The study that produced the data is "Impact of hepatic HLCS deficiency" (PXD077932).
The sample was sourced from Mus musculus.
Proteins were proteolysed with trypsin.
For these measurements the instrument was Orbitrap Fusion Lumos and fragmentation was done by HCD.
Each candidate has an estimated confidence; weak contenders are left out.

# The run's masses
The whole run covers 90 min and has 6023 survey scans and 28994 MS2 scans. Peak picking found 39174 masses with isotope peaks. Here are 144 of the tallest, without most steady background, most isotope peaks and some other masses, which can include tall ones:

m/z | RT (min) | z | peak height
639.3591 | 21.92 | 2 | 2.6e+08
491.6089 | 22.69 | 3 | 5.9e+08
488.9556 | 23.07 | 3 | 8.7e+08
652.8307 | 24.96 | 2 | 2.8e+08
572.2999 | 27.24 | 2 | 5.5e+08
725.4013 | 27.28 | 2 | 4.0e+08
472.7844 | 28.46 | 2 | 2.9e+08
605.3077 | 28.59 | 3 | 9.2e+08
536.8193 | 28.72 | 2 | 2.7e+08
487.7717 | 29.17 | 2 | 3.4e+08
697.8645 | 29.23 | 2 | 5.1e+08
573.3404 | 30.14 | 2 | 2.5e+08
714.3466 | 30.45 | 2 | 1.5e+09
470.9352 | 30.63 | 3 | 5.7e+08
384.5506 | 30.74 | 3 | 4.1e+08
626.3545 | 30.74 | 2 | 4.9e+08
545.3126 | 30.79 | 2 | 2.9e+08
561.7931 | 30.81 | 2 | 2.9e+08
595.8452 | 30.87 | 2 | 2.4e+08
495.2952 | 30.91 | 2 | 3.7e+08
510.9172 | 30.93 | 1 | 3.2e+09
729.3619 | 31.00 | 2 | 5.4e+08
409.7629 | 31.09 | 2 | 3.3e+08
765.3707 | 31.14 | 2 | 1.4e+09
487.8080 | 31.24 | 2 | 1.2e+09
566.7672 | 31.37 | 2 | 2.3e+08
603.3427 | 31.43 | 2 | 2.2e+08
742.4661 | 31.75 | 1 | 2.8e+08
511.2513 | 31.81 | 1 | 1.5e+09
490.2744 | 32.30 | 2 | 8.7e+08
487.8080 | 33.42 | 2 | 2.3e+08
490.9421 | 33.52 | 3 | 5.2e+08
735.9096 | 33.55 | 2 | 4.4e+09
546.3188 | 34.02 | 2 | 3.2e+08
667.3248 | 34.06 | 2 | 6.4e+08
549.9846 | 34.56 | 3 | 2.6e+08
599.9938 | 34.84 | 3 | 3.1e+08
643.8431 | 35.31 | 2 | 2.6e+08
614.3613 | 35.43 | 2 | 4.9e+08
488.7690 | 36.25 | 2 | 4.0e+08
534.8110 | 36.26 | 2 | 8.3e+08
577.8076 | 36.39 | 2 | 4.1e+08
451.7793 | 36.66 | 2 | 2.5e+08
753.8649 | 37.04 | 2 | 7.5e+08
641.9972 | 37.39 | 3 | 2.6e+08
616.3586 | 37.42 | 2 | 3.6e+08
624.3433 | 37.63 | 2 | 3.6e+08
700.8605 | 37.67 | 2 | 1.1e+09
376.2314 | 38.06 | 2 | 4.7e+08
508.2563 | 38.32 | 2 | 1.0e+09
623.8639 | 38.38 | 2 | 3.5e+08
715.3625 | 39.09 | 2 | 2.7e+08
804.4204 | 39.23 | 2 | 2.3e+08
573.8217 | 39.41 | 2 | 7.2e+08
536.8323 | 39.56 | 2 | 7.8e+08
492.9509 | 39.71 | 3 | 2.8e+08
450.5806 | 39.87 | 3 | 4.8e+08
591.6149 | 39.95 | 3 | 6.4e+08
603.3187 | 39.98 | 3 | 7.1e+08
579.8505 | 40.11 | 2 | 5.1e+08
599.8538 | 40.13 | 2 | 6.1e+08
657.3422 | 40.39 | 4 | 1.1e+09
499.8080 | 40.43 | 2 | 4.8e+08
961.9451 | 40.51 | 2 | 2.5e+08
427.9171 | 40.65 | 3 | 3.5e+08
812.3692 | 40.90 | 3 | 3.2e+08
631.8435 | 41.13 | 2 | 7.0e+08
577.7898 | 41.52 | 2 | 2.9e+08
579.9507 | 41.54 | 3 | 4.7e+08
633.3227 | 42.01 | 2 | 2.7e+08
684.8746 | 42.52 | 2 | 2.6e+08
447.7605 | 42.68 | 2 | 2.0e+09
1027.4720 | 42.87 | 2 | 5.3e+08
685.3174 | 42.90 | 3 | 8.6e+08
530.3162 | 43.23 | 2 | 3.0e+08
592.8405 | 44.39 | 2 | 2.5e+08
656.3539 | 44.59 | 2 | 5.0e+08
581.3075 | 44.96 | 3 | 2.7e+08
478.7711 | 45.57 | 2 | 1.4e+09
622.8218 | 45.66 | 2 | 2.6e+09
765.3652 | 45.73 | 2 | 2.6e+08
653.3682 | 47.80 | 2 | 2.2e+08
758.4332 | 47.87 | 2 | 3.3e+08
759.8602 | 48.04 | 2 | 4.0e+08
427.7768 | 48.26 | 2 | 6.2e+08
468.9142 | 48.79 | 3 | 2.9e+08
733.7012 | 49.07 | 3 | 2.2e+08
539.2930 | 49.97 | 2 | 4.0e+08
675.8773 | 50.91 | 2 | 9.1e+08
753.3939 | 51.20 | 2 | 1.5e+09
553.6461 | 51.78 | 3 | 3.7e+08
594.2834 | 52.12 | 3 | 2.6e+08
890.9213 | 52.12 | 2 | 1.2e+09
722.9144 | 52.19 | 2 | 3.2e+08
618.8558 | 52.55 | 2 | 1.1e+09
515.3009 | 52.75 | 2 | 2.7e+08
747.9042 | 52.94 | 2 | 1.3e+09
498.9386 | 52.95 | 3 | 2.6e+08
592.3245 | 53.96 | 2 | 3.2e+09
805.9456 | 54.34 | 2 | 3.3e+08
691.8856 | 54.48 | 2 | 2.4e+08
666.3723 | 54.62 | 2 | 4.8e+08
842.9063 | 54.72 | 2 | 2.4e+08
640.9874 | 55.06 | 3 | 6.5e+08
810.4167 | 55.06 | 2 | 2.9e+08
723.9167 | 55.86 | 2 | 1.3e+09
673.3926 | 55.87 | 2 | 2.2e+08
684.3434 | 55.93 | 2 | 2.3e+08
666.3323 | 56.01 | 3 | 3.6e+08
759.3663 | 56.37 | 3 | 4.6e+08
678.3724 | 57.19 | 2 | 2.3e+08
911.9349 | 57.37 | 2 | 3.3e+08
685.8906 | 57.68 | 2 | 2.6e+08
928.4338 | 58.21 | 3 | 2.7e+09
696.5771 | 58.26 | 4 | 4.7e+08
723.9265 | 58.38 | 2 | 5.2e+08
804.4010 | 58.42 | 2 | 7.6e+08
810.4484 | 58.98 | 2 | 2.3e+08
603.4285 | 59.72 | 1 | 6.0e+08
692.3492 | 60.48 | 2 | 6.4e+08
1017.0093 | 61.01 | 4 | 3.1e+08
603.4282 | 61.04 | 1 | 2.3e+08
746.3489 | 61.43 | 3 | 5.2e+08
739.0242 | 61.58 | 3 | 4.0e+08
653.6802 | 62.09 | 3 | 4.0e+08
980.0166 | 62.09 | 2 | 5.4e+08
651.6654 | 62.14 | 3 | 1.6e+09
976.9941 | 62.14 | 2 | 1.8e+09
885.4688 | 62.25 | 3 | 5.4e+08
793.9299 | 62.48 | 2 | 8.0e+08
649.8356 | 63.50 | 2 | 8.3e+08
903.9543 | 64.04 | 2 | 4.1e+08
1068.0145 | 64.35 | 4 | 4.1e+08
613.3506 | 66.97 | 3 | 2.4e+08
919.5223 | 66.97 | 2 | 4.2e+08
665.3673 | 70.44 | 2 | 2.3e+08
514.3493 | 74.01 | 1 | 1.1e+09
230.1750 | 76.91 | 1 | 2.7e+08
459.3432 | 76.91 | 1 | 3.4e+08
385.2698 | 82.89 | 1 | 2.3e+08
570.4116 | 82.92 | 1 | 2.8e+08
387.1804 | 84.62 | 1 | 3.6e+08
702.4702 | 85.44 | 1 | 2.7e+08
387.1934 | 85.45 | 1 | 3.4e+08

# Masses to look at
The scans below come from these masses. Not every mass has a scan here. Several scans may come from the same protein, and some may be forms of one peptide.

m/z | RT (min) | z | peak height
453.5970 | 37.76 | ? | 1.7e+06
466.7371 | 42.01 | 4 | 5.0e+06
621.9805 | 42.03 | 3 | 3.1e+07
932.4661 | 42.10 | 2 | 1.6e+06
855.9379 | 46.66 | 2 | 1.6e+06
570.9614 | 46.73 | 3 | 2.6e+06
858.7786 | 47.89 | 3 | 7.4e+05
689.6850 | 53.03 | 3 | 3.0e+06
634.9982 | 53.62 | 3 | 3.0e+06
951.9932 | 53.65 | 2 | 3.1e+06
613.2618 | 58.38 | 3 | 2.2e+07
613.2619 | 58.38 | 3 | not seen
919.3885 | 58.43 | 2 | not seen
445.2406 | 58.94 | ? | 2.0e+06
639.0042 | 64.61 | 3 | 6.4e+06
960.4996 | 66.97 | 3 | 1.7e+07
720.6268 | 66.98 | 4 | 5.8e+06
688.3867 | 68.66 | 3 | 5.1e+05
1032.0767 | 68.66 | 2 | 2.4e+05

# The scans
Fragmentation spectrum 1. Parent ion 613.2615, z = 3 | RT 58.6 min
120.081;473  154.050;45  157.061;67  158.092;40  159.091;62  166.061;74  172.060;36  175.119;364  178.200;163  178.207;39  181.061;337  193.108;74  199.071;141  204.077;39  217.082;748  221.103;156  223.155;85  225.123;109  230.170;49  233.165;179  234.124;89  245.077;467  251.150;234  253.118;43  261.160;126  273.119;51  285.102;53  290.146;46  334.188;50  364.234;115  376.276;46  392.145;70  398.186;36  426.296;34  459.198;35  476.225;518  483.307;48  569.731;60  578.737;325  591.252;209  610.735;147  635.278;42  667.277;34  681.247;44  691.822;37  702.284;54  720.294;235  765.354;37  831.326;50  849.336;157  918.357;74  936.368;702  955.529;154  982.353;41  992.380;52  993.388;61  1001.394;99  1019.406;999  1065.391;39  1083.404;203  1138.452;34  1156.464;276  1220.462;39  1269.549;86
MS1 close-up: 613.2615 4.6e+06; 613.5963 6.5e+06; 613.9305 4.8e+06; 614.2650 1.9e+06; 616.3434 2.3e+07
Hits:
* DEFLLHM(+15.99)SEEDWDR - very strong, 99%
Protein: (3R)-3-hydroxyacyl-CoA dehydrogenase (Hsd17b8, P50171)
Ion assignments:
120.081;473[Imm-F]  154.050;45[?]  157.061;67[?]  158.092;40[y1-NH3]  159.091;62[Imm-W]  166.061;74[?]  172.060;36[?]  175.119;364[y1]  178.200;163[?]  178.207;39[?]  181.061;337[?]  193.108;74[?]  199.071;141[?]  204.077;39[?]  217.082;748[a2]  221.103;156[?]  223.155;85[int. LH-CO]  225.123;109[?]  230.170;49[?]  233.165;179[int. FL-CO]  234.124;89[?]  245.077;467[b2]  251.150;234[int. LH]  253.118;43[?]  261.160;126[int. FL]  273.119;51[y2-NH3]  285.102;53[int. HM(+15.99)]  290.146;46[y2]  334.188;50[?]  364.234;115[int. LLH]  376.276;46[?]  392.145;70[b3]  398.186;36[int. LHM(+15.99)]  426.296;34[?]  459.198;35[y3-NH3]  476.225;518[y3]  483.307;48[?]  569.731;60[?]  578.737;325[y9-CH4SO^2]  591.252;209[y4]  610.735;147[y9^2]  635.278;42[y10-CH4SO^2]  667.277;34[y10^2]  681.247;44[?]  691.822;37[?]  702.284;54[y5-H2O]  720.294;235[y5]  765.354;37[?]  831.326;50[y6-H2O]  849.336;157[y6]  918.357;74[y7-H2O]  936.368;702[y7]  955.529;154[?]  982.353;41[?]  992.380;52[?]  993.388;61[?]  1001.394;99[?]  1019.406;999[y8-CH4SO]  1065.391;39[y8-H2O]  1083.404;203[y8]  1138.452;34[?]  1156.464;276[y9-CH4SO]  1220.462;39[y9]  1269.549;86[y10-CH4SO]

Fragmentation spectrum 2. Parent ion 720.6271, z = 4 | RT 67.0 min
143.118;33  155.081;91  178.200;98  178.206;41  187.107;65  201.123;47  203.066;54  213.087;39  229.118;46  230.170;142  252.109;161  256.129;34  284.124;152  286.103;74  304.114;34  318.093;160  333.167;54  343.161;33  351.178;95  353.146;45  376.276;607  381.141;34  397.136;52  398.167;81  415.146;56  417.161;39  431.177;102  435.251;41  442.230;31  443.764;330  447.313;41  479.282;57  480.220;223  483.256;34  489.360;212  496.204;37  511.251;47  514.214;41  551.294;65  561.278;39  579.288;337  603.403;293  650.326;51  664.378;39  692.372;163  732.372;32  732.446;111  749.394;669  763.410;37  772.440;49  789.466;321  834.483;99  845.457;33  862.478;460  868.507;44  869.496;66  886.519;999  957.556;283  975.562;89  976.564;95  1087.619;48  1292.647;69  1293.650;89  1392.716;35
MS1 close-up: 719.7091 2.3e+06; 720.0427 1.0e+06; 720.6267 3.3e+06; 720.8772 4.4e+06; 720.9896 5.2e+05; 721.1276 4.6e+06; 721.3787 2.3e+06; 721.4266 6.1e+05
Hits:
* HNVEVLGILSDDVETDSVAPGENLK(+229.16) - very strong, 99%
Protein: Eukaryotic peptide chain release factor GTP-binding subunit ERF3A (Gspt1, Q8R050)
Ion assignments:
143.118;33[?]  155.081;91[int. PG]  178.200;98[?]  178.206;41[?]  187.107;65[int. SV]  201.123;47[int. LS]  203.066;54[int. SD]  213.087;39[?]  229.118;46[int. VE]  230.170;142[tag ion]  252.109;161[b2]  256.129;34[?]  284.124;152[int. PGE]  286.103;74[int. TDS-H2O]  304.114;34[int. TDS]  318.093;160[int. SDD]  333.167;54[b3-H2O]  343.161;33[int. NVE]  351.178;95[b3]  353.146;45[?]  376.276;607[y1]  381.141;34[?]  397.136;52[?]  398.167;81[int. PGEN]  415.146;56[?]  417.161;39[int. SDDV]  431.177;102[int. LSDD]  435.251;41[y6-NH3^2]  442.230;31[int. NVEV]  443.764;330[y6^2]  447.313;41[?]  479.282;57[y7^2]  480.220;223[b4]  483.256;34[?]  489.360;212[y2]  496.204;37[?]  511.251;47[int. PGENL]  514.214;41[?]  551.294;65[a5]  561.278;39[b5-H2O]  579.288;337[b5]  603.403;293[y3]  650.326;51[?]  664.378;39[a6]  692.372;163[b6]  732.372;32[b7-NH3]  732.446;111[y4]  749.394;669[b7]  763.410;37[?]  772.440;49[y5-NH3]  789.466;321[y5]  834.483;99[a8]  845.457;33[b8-NH3]  862.478;460[b8]  868.507;44[y6-H2O]  869.496;66[y6-NH3]  886.519;999[y6]  957.556;283[y7]  975.562;89[b9]  976.564;95[b9 iso1]  1087.619;48[?]  1292.647;69[b12]  1293.650;89[b12 iso1]  1392.716;35[?]

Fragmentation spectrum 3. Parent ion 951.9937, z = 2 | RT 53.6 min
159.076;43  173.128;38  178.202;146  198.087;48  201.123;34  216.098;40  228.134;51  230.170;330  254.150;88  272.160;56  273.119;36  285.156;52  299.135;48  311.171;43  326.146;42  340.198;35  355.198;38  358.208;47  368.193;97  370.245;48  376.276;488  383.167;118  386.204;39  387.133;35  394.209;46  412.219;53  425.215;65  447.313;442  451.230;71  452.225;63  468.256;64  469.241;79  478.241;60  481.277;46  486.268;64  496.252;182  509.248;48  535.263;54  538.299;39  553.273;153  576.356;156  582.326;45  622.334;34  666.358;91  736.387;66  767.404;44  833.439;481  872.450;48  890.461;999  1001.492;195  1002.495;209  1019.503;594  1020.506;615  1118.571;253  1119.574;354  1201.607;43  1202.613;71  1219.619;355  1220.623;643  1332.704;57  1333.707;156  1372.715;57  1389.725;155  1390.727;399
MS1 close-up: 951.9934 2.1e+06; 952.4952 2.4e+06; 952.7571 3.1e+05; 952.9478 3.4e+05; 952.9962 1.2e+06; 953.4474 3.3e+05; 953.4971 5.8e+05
Hits:
* GAGTGGLGLTVEGPC(+57.02)EAK(+229.16) - very strong, 99%
Protein: Filamin-B (Flnb, Q80X90) (or a close relative)
Ion assignments:
159.076;43[int. GT]  173.128;38[int. TV-CO]  178.202;146[?]  198.087;48[int. GTG-H2O]  201.123;34[int. TV]  216.098;40[int. GTG]  228.134;51[int. GGL]  230.170;330[tag ion]  254.150;88[int. GLT-H2O]  272.160;56[int. GLT]  273.119;36[int. GTGG]  285.156;52[int. GGLG]  299.135;48[?]  311.171;43[?]  326.146;42[b5-H2O]  340.198;35[?]  355.198;38[?]  358.208;47[?]  368.193;97[?]  370.245;48[?]  376.276;488[y1]  383.167;118[b6-H2O]  386.204;39[?]  387.133;35[int. PC(+57.02)E]  394.209;46[?]  412.219;53[?]  425.215;65[?]  447.313;442[y2]  451.230;71[?]  452.225;63[?]  468.256;64[?]  469.241;79[?]  478.241;60[?]  481.277;46[?]  486.268;64[?]  496.252;182[b7-H2O]  509.248;48[?]  535.263;54[?]  538.299;39[?]  553.273;153[b8-H2O]  576.356;156[y3]  582.326;45[?]  622.334;34[?]  666.358;91[b9-H2O]  736.387;66[y4]  767.404;44[b10-H2O]  833.439;481[y5]  872.450;48[y6-H2O]  890.461;999[y6]  1001.492;195[y7-H2O]  1002.495;209[y7-H2O iso1]  1019.503;594[y7]  1020.506;615[y7 iso1]  1118.571;253[y8]  1119.574;354[?]  1201.607;43[y9-H2O]  1202.613;71[?]  1219.619;355[y9]  1220.623;643[?]  1332.704;57[y10]  1333.707;156[?]  1372.715;57[?]  1389.725;155[y11]  1390.727;399[?]

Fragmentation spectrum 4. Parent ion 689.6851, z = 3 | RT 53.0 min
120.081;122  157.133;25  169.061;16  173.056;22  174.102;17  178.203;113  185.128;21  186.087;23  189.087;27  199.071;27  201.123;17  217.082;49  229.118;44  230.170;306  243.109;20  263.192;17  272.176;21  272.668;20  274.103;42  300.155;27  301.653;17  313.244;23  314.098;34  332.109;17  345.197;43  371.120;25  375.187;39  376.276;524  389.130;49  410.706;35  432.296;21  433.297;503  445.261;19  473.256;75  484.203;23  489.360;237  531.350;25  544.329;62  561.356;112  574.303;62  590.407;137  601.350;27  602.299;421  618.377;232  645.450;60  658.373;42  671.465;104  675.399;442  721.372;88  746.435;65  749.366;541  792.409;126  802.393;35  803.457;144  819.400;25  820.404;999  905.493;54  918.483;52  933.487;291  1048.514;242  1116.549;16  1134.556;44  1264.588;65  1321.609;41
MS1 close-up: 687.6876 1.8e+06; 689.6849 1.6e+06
Hits:
* (+229.16)-DQEFAIDTN(+0.98)GAGGQGK(+229.16) - very strong, 99%
Protein: Filamin-B (Flnb, Q80X90)
Ion assignments:
120.081;122[Imm-F]  157.133;25[int. AI-CO]  169.061;16[?]  173.056;22[int. N(+0.98)G]  174.102;17[?]  178.203;113[?]  185.128;21[int. AI]  186.087;23[int. GQ]  189.087;27[int. DT-CO]  199.071;27[int. DT-H2O]  201.123;17[int. ID-CO]  217.082;49[int. DT]  229.118;44[int. ID]  230.170;306[tag ion]  243.109;20[int. GGQ]  263.192;17[?]  272.176;21[?]  272.668;20[y3-NH3^2]  274.103;42[int. TN(+0.98)G]  300.155;27[int. AID]  301.653;17[?]  313.244;23[?]  314.098;34[int. DTN(+0.98)-H2O]  332.109;17[int. DTN(+0.98)]  345.197;43[b1]  371.120;25[?]  375.187;39[?]  376.276;524[y1]  389.130;49[int. DTN(+0.98)G]  410.706;35[?]  432.296;21[?]  433.297;503[y2]  445.261;19[a2]  473.256;75[b2]  484.203;23[?]  489.360;237[?]  531.350;25[?]  544.329;62[y3-NH3]  561.356;112[y3]  574.303;62[a3]  590.407;137[?]  601.350;27[y4-NH3]  602.299;421[b3]  618.377;232[y4]  645.450;60[?]  658.373;42[y5-NH3]  671.465;104[?]  675.399;442[y5]  721.372;88[a4]  746.435;65[y6]  749.366;541[b4]  792.409;126[a5]  802.393;35[b5-H2O]  803.457;144[y7]  819.400;25[?]  820.404;999[b5]  905.493;54[a6]  918.483;52[y8]  933.487;291[b6]  1048.514;242[b7]  1116.549;16[y10-H2O]  1134.556;44[y10]  1264.588;65[b9]  1321.609;41[b10]

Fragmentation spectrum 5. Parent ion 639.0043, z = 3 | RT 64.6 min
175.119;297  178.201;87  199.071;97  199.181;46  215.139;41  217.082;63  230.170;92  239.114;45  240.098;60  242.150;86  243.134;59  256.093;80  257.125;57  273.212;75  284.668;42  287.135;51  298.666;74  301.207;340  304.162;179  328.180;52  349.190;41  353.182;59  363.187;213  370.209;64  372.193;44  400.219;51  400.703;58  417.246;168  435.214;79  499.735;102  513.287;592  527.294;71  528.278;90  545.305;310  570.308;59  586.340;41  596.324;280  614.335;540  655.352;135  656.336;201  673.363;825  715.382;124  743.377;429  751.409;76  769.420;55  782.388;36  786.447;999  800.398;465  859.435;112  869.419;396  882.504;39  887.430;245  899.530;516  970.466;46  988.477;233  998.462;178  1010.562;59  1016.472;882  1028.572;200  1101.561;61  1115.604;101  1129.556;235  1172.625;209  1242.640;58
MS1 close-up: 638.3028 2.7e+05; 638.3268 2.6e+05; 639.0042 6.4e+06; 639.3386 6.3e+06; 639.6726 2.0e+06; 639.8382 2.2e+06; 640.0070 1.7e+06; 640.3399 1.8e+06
Hits:
* (+229.16)-APDTEGSELLQQLER - very strong, 99%
Protein: Cytosolic iron-sulfur assembly component 3 (Ciao3, Q7TMW6)
Ion assignments:
175.119;297[y1]  178.201;87[?]  199.071;97[int. DT-H2O]  199.181;46[?]  215.139;41[int. EL-CO]  217.082;63[int. DT]  230.170;92[tag ion]  239.114;45[?]  240.098;60[?]  242.150;86[int. LQ]  243.134;59[int. EL]  256.093;80[?]  257.125;57[int. QQ]  273.212;75[a1]  284.668;42[?]  287.135;51[y2-NH3]  298.666;74[?]  301.207;340[b1]  304.162;179[y2]  328.180;52[y5-H2O^2]  349.190;41[?]  353.182;59[?]  363.187;213[?]  370.209;64[int. LQQ]  372.193;44[?]  400.219;51[y3-NH3]  400.703;58[?]  417.246;168[y3]  435.214;79[?]  499.735;102[?]  513.287;592[b3]  527.294;71[y4-H2O]  528.278;90[y4-NH3]  545.305;310[y4]  570.308;59[?]  586.340;41[a4]  596.324;280[b4-H2O]  614.335;540[b4]  655.352;135[y5-H2O]  656.336;201[y5-NH3]  673.363;825[y5]  715.382;124[a5]  743.377;429[b5]  751.409;76[?]  769.420;55[y6-NH3]  782.388;36[b6-H2O]  786.447;999[y6]  800.398;465[b6]  859.435;112[a7]  869.419;396[b7-H2O]  882.504;39[y7-NH3]  887.430;245[b7]  899.530;516[y7]  970.466;46[?]  988.477;233[a8]  998.462;178[b8-H2O]  1010.562;59[y8-H2O]  1016.472;882[b8]  1028.572;200[y8]  1101.561;61[a9]  1115.604;101[y9]  1129.556;235[b9]  1172.625;209[y10]  1242.640;58[b10]

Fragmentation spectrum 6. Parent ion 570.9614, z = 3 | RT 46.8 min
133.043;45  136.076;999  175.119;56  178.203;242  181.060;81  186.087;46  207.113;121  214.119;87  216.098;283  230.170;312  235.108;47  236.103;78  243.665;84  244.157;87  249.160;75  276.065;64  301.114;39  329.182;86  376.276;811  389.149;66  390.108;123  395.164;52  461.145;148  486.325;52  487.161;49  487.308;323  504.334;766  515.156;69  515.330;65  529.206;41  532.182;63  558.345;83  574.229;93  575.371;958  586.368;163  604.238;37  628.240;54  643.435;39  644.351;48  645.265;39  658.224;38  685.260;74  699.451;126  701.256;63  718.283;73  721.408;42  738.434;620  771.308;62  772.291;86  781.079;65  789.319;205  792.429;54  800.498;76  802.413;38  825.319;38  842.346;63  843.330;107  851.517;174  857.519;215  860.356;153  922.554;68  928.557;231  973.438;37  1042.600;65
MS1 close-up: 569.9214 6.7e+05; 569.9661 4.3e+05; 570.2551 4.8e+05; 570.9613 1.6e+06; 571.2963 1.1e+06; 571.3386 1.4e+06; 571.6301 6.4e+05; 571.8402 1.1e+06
Hits:
* SQIC(+57.02)DNAALYAQK(+229.16) - very strong, 99%
Protein: Exportin-2 (Cse1l, Q9ERK4)
Ion assignments:
133.043;45[Imm-C(cam)]  136.076;999[Imm-Y]  175.119;56[?]  178.203;242[?]  181.060;81[?]  186.087;46[int. NA]  207.113;121[int. YA-CO]  214.119;87[?]  216.098;283[b2]  230.170;312[tag ion]  235.108;47[int. YA]  236.103;78[?]  243.665;84[?]  244.157;87[y2-NH3^2]  249.160;75[?]  276.065;64[int. C(+57.02)D]  301.114;39[int. DNA]  329.182;86[b3]  376.276;811[y1]  389.149;66[int. IC(+57.02)D]  390.108;123[int. C(+57.02)DN]  395.164;52[?]  461.145;148[int. C(+57.02)DNA]  486.325;52[y2-H2O]  487.161;49[?]  487.308;323[y2-NH3]  504.334;766[y2]  515.156;69[?]  515.330;65[?]  529.206;41[?]  532.182;63[?]  558.345;83[y3-NH3]  574.229;93[?]  575.371;958[y3]  586.368;163[?]  604.238;37[b5]  628.240;54[?]  643.435;39[?]  644.351;48[?]  645.265;39[?]  658.224;38[?]  685.260;74[?]  699.451;126[?]  701.256;63[b6-NH3]  718.283;73[b6]  721.408;42[y4-NH3]  738.434;620[y4]  771.308;62[b7-H2O]  772.291;86[b7-NH3]  781.079;65[?]  789.319;205[b7]  792.429;54[?]  800.498;76[?]  802.413;38[?]  825.319;38[?]  842.346;63[b8-H2O]  843.330;107[b8-NH3]  851.517;174[y5]  857.519;215[?]  860.356;153[b8]  922.554;68[y6]  928.557;231[?]  973.438;37[b9]  1042.600;65[?]

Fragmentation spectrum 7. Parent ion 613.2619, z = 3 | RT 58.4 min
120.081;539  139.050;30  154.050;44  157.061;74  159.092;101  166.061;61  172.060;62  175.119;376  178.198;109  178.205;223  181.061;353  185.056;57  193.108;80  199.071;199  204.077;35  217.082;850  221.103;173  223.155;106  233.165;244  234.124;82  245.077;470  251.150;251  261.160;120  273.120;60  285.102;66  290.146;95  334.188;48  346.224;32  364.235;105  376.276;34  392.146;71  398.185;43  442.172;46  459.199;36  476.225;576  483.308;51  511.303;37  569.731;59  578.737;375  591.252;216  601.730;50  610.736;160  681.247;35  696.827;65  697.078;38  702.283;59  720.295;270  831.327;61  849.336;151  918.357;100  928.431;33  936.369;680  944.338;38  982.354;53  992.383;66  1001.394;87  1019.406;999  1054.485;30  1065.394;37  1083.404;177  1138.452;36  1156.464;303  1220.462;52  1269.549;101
The same precursor as scan 1 and at about the same time. The peaks in common include scan 1's y3, y4, y5, y6, y7, y8, y9 and y9^2.
Hits:
* DEFLLHM(+15.99)SEEDWDR - very strong, 99%
Protein: (3R)-3-hydroxyacyl-CoA dehydrogenase (Hsd17b8, P50171)
Ion assignments:
120.081;539[Imm-F]  139.050;30[?]  154.050;44[?]  157.061;74[?]  159.092;101[Imm-W]  166.061;61[?]  172.060;62[?]  175.119;376[y1]  178.198;109[?]  178.205;223[?]  181.061;353[?]  185.056;57[?]  193.108;80[?]  199.071;199[?]  204.077;35[?]  217.082;850[a2]  221.103;173[?]  223.155;106[int. LH-CO]  233.165;244[int. FL-CO]  234.124;82[?]  245.077;470[b2]  251.150;251[int. LH]  261.160;120[int. FL]  273.120;60[y2-NH3]  285.102;66[int. HM(+15.99)]  290.146;95[y2]  334.188;48[?]  346.224;32[?]  364.235;105[int. LLH]  376.276;34[?]  392.146;71[b3]  398.185;43[int. LHM(+15.99)]  442.172;46[?]  459.199;36[y3-NH3]  476.225;576[y3]  483.308;51[?]  511.303;37[int. FLLH]  569.731;59[?]  578.737;375[y9-CH4SO^2]  591.252;216[y4]  601.730;50[y9-H2O^2]  610.736;160[y9^2]  681.247;35[?]  696.827;65[?]  697.078;38[?]  702.283;59[y5-H2O]  720.295;270[y5]  831.327;61[y6-H2O]  849.336;151[y6]  918.357;100[y7-H2O]  928.431;33[?]  936.369;680[y7]  944.338;38[?]  982.354;53[?]  992.383;66[?]  1001.394;87[?]  1019.406;999[y8-CH4SO]  1054.485;30[b9-CH4SO]  1065.394;37[y8-H2O]  1083.404;177[y8]  1138.452;36[?]  1156.464;303[y9-CH4SO]  1220.462;52[y9]  1269.549;101[y10-CH4SO]

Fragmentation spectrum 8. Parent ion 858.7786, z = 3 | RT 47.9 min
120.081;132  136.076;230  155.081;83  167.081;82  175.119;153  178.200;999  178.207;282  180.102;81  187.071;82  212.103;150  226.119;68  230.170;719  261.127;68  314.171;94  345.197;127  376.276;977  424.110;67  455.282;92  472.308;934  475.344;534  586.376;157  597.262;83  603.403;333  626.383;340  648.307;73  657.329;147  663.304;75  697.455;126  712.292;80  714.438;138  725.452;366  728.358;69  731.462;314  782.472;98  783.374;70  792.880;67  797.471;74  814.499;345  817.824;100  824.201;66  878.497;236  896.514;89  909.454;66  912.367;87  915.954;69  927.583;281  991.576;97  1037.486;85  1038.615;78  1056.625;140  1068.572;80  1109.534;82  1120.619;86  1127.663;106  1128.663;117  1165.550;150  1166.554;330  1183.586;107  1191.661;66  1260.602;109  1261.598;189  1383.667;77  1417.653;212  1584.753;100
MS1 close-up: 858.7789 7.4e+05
Hits:
* K(+229.16)NPGVGNGDDEAAELM(+15.99)QQVK(+229.16) - strong, 95%
Protein: Microtubule-associated protein RP/EB family member 1 (Mapre1, Q61166)
Ion assignments:
120.081;132[?]  136.076;230[?]  155.081;83[int. PG]  167.081;82[?]  175.119;153[?]  178.200;999[?]  178.207;282[?]  180.102;81[?]  187.071;82[?]  212.103;150[int. NP]  226.119;68[?]  230.170;719[tag ion]  261.127;68[int. LM(+15.99)]  314.171;94[int. AEL]  345.197;127[?]  376.276;977[y1]  424.110;67[?]  455.282;92[b2-NH3]  472.308;934[b2]  475.344;534[y2]  586.376;157[y3-NH3]  597.262;83[?]  603.403;333[y3]  626.383;340[b4]  648.307;73[b11-NH3^2]  657.329;147[?]  663.304;75[?]  697.455;126[a5]  712.292;80[?]  714.438;138[y4-NH3]  725.452;366[b5]  728.358;69[?]  731.462;314[y4]  782.472;98[b6]  783.374;70[b14-H2O^2]  792.880;67[?]  797.471;74[?]  814.499;345[y5-CH4SO]  817.824;100[?]  824.201;66[?]  878.497;236[y5]  896.514;89[b7]  909.454;66[?]  912.367;87[?]  915.954;69[?]  927.583;281[y6-CH4SO]  991.576;97[y6]  1037.486;85[?]  1038.615;78[?]  1056.625;140[y7-CH4SO]  1068.572;80[b9]  1109.534;82[?]  1120.619;86[y7]  1127.663;106[y8-CH4SO]  1128.663;117[y8-CH4SO iso1]  1165.550;150[?]  1166.554;330[b10-NH3]  1183.586;107[b10]  1191.661;66[y8]  1260.602;109[?]  1261.598;189[?]  1383.667;77[b12]  1417.653;212[?]  1584.753;100[?]

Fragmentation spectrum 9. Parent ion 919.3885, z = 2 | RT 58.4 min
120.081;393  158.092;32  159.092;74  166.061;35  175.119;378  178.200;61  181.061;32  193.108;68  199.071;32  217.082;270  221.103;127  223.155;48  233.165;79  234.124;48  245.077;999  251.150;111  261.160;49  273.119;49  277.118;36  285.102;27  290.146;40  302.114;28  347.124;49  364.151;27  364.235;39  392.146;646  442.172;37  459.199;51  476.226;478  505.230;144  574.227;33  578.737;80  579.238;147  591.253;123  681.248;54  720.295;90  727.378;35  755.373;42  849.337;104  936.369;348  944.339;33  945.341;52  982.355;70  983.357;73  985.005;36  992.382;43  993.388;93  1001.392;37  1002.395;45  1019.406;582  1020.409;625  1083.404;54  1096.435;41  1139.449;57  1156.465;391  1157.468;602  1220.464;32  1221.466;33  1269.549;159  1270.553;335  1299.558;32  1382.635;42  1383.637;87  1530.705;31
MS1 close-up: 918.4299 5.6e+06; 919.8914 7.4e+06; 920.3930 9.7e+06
The same neutral mass as scan 1, at another charge and at about the same time. The peaks in common include that scan's y2, y3, y4, y5, y6, y7, y8 and y9.
Hits:
* DEFLLHM(+15.99)SEEDWDR - very strong, 99%
Protein: (3R)-3-hydroxyacyl-CoA dehydrogenase (Hsd17b8, P50171)
Ion assignments:
120.081;393[Imm-F]  158.092;32[y1-NH3]  159.092;74[Imm-W]  166.061;35[?]  175.119;378[y1]  178.200;61[?]  181.061;32[?]  193.108;68[?]  199.071;32[?]  217.082;270[a2]  221.103;127[?]  223.155;48[int. LH-CO]  233.165;79[int. FL-CO]  234.124;48[?]  245.077;999[b2]  251.150;111[int. LH]  261.160;49[int. FL]  273.119;49[y2-NH3]  277.118;36[int. EF]  285.102;27[int. HM(+15.99)]  290.146;40[y2]  302.114;28[int. DW]  347.124;49[?]  364.151;27[a3]  364.235;39[int. LLH]  392.146;646[b3]  442.172;37[?]  459.199;51[y3-NH3]  476.226;478[y3]  505.230;144[b4]  574.227;33[y4-NH3]  578.737;80[?]  579.238;147[?]  591.253;123[y4]  681.248;54[?]  720.295;90[y5]  727.378;35[a6]  755.373;42[b6]  849.337;104[y6]  936.369;348[y7]  944.339;33[?]  945.341;52[?]  982.355;70[?]  983.357;73[?]  985.005;36[?]  992.382;43[?]  993.388;93[?]  1001.392;37[?]  1002.395;45[?]  1019.406;582[y8-CH4SO]  1020.409;625[y8-CH4SO iso1]  1083.404;54[y8]  1096.435;41[?]  1139.449;57[?]  1156.465;391[y9-CH4SO]  1157.468;602[?]  1220.464;32[y9]  1221.466;33[y9 iso1]  1269.549;159[y10-CH4SO]  1270.553;335[?]  1299.558;32[?]  1382.635;42[y11-CH4SO]  1383.637;87[?]  1530.705;31[?]

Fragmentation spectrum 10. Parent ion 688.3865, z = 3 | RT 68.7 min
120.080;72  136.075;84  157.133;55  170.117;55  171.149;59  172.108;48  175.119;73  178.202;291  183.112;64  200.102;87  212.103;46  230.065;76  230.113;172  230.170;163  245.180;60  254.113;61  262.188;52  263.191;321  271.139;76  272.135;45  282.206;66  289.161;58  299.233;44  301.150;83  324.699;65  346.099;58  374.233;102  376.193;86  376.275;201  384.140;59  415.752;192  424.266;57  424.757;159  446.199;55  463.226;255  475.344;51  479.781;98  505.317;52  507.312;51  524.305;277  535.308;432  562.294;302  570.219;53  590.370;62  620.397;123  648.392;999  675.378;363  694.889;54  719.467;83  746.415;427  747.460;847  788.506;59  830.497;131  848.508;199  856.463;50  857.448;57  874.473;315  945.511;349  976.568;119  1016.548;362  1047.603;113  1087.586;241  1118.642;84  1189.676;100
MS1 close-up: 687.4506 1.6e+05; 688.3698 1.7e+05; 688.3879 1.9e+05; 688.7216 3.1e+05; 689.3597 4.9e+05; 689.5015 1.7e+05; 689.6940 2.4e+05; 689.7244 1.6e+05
Hits:
* (+229.16)-GTFLVTQAAAQALVSSGGR - very strong, 99%
Protein: (3R)-3-hydroxyacyl-CoA dehydrogenase (Hsd17b8, P50171)
Ion assignments:
120.080;72[Imm-F]  136.075;84[?]  157.133;55[?]  170.117;55[?]  171.149;59[?]  172.108;48[int. QA-CO]  175.119;73[y1]  178.202;291[?]  183.112;64[?]  200.102;87[int. QA]  212.103;46[int. TQ-H2O]  230.065;76[?]  230.113;172[int. TQ]  230.170;163[tag ion]  245.180;60[?]  254.113;61[?]  262.188;52[?]  263.191;321[?]  271.139;76[int. QAA]  272.135;45[y3-NH3]  282.206;66[?]  289.161;58[y3]  299.233;44[?]  301.150;83[int. TQA]  324.699;65[?]  346.099;58[?]  374.233;102[?]  376.193;86[y4]  376.275;201[?]  384.140;59[?]  415.752;192[?]  424.266;57[?]  424.757;159[?]  446.199;55[y5-NH3]  463.226;255[y5]  475.344;51[?]  479.781;98[?]  505.317;52[?]  507.312;51[a3]  524.305;277[?]  535.308;432[b3]  562.294;302[y6]  570.219;53[?]  590.370;62[?]  620.397;123[a4]  648.392;999[b4]  675.378;363[y7]  694.889;54[?]  719.467;83[a5]  746.415;427[y8]  747.460;847[b5]  788.506;59[?]  830.497;131[b6-H2O]  848.508;199[b6]  856.463;50[y9-H2O]  857.448;57[y9-NH3]  874.473;315[y9]  945.511;349[y10]  976.568;119[b7]  1016.548;362[y11]  1047.603;113[b8]  1087.586;241[y12]  1118.642;84[b9]  1189.676;100[b10]

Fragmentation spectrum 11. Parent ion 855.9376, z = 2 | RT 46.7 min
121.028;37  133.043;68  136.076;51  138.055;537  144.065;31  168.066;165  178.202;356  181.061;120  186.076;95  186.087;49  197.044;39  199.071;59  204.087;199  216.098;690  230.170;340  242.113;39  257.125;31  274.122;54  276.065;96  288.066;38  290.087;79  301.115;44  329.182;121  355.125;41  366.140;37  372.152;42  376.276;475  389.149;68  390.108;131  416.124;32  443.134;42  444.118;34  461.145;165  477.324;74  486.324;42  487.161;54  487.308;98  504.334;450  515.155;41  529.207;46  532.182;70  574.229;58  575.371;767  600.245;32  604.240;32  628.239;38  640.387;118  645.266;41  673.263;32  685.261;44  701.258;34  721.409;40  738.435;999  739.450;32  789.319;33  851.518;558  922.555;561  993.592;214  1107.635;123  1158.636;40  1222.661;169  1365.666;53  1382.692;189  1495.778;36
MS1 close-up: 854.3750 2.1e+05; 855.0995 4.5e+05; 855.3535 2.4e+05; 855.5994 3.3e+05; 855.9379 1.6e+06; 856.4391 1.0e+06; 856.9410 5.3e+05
Same neutral mass as scan 6, at another charge and at about the same time. Shared peaks include that scan's b5, b7, y1, y2, y3, y4, y5 and y6.
Hits:
* SQIC(+57.02)DNAALYAQK(+229.16) - very strong, 99%
Protein: Exportin-2 (Cse1l, Q9ERK4)
Ion assignments:
121.028;37[?]  133.043;68[Imm-C(cam)]  136.076;51[Imm-Y]  138.055;537[?]  144.065;31[?]  168.066;165[?]  178.202;356[?]  181.061;120[?]  186.076;95[?]  186.087;49[int. NA]  197.044;39[?]  199.071;59[b2-NH3]  204.087;199[?]  216.098;690[b2]  230.170;340[tag ion]  242.113;39[?]  257.125;31[int. NAA]  274.122;54[int. IC(+57.02)]  276.065;96[int. C(+57.02)D]  288.066;38[?]  290.087;79[?]  301.115;44[int. DNA]  329.182;121[b3]  355.125;41[?]  366.140;37[?]  372.152;42[int. DNAA]  376.276;475[y1]  389.149;68[int. IC(+57.02)D]  390.108;131[int. C(+57.02)DN]  416.124;32[?]  443.134;42[?]  444.118;34[?]  461.145;165[int. C(+57.02)DNA]  477.324;74[?]  486.324;42[y2-H2O]  487.161;54[?]  487.308;98[y2-NH3]  504.334;450[y2]  515.155;41[?]  529.207;46[?]  532.182;70[?]  574.229;58[?]  575.371;767[y3]  600.245;32[?]  604.240;32[b5]  628.239;38[?]  640.387;118[?]  645.266;41[?]  673.263;32[?]  685.261;44[?]  701.258;34[b6-NH3]  721.409;40[y4-NH3]  738.435;999[y4]  739.450;32[?]  789.319;33[b7]  851.518;558[y5]  922.555;561[y6]  993.592;214[y7]  1107.635;123[y8]  1158.636;40[?]  1222.661;169[y9]  1365.666;53[y10-NH3]  1382.692;189[y10]  1495.778;36[y11]

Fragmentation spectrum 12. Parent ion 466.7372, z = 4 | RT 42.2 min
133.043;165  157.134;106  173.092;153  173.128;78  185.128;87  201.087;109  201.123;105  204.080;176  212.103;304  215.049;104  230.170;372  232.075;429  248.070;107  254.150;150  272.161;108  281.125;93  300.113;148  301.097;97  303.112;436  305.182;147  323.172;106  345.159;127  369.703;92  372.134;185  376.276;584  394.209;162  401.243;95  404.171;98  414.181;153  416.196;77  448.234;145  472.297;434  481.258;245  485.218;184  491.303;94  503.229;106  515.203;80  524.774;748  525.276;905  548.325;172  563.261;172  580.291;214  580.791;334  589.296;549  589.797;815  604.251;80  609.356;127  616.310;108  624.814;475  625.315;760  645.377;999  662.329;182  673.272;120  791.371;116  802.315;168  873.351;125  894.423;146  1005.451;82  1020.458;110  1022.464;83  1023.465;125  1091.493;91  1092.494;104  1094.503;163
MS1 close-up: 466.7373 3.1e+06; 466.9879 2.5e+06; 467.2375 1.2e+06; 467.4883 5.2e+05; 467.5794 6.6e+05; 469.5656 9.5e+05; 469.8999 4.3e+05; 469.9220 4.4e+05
Hits:
* AC(+57.02)ALSIAESC(+57.02)RPGDK(+229.16) - very strong, 99%
Protein: Succinate dehydrogenase [ubiquinone] flavoprotein subunit, mitochondrial (Sdha, Q8K2B3)
Ion assignments:
133.043;165[Imm-C(cam)]  157.134;106[int. AL-CO]  173.092;153[int. AE-CO]  173.128;78[int. LS-CO]  185.128;87[int. AL]  201.087;109[int. AE]  201.123;105[int. LS]  204.080;176[a2]  212.103;304[?]  215.049;104[?]  230.170;372[tag ion]  232.075;429[b2]  248.070;107[int. SC(+57.02)]  254.150;150[int. ALS-H2O]  272.161;108[int. ALS]  281.125;93[?]  300.113;148[?]  301.097;97[?]  303.112;436[b3]  305.182;147[?]  323.172;106[?]  345.159;127[int. C(+57.02)AL]  369.703;92[?]  372.134;185[?]  376.276;584[y1]  394.209;162[?]  401.243;95[y5^2]  404.171;98[int. SC(+57.02)R]  414.181;153[?]  416.196;77[b4]  448.234;145[?]  472.297;434[?]  481.258;245[y6^2]  485.218;184[b5-H2O]  491.303;94[y2]  503.229;106[b5]  515.203;80[?]  524.774;748[y7^2]  525.276;905[y7^2 iso1]  548.325;172[y3]  563.261;172[?]  580.291;214[y8-H2O^2]  580.791;334[?]  589.296;549[y8^2]  589.797;815[?]  604.251;80[?]  609.356;127[?]  616.310;108[b6]  624.814;475[y9^2]  625.315;760[?]  645.377;999[y4]  662.329;182[?]  673.272;120[?]  791.371;116[?]  802.315;168[?]  873.351;125[?]  894.423;146[?]  1005.451;82[?]  1020.458;110[?]  1022.464;83[?]  1023.465;125[?]  1091.493;91[?]  1092.494;104[?]  1094.503;163[?]

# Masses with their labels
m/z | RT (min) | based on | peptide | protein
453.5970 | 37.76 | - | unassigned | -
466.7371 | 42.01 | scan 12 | AC(+57.02)ALSIAESC(+57.02)RPGDK(+229.16) | Sdha
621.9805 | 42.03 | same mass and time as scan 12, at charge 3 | AC(+57.02)ALSIAESC(+57.02)RPGDK(+229.16) | Sdha
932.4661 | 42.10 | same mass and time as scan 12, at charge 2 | AC(+57.02)ALSIAESC(+57.02)RPGDK(+229.16) | Sdha
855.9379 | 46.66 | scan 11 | SQIC(+57.02)DNAALYAQK(+229.16) | Cse1l
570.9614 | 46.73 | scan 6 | SQIC(+57.02)DNAALYAQK(+229.16) | Cse1l
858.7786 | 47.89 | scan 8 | K(+229.16)NPGVGNGDDEAAELM(+15.99)QQVK(+229.16) | Mapre1
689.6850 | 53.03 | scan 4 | (+229.16)-DQEFAIDTN(+0.98)GAGGQGK(+229.16) | Flnb
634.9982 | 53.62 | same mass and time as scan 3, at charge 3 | GAGTGGLGLTVEGPC(+57.02)EAK(+229.16) | Flnb (or a close relative)
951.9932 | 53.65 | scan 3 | GAGTGGLGLTVEGPC(+57.02)EAK(+229.16) | Flnb (or a close relative)
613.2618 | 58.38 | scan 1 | DEFLLHM(+15.99)SEEDWDR | Hsd17b8
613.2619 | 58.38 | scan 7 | DEFLLHM(+15.99)SEEDWDR | Hsd17b8
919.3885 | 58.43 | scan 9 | DEFLLHM(+15.99)SEEDWDR | Hsd17b8
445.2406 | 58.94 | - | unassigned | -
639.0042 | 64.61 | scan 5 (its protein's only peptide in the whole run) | (+229.16)-APDTEGSELLQQLER | Ciao3 (rests on one peptide)
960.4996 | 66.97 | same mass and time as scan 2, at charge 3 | HNVEVLGILSDDVETDSVAPGENLK(+229.16) | Gspt1
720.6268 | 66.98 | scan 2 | HNVEVLGILSDDVETDSVAPGENLK(+229.16) | Gspt1
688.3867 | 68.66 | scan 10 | (+229.16)-GTFLVTQAAAQALVSSGGR | Hsd17b8
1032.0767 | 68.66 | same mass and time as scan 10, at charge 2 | (+229.16)-GTFLVTQAAAQALVSSGGR | Hsd17b8

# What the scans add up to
- Scans 1, 7, 9 and 10: 2 peptides of (3R)-3-hydroxyacyl-CoA dehydrogenase (Hsd17b8, P50171). These scans cover residues 107-120 and 128-146 of its 259 residues.
- Scans 3 and 4: 2 peptides of Filamin-B (Flnb, Q80X90). These scans cover residues 961-976 and 1067-1084 of its 2602 residues. 1 of the peptides could also come from a close relative.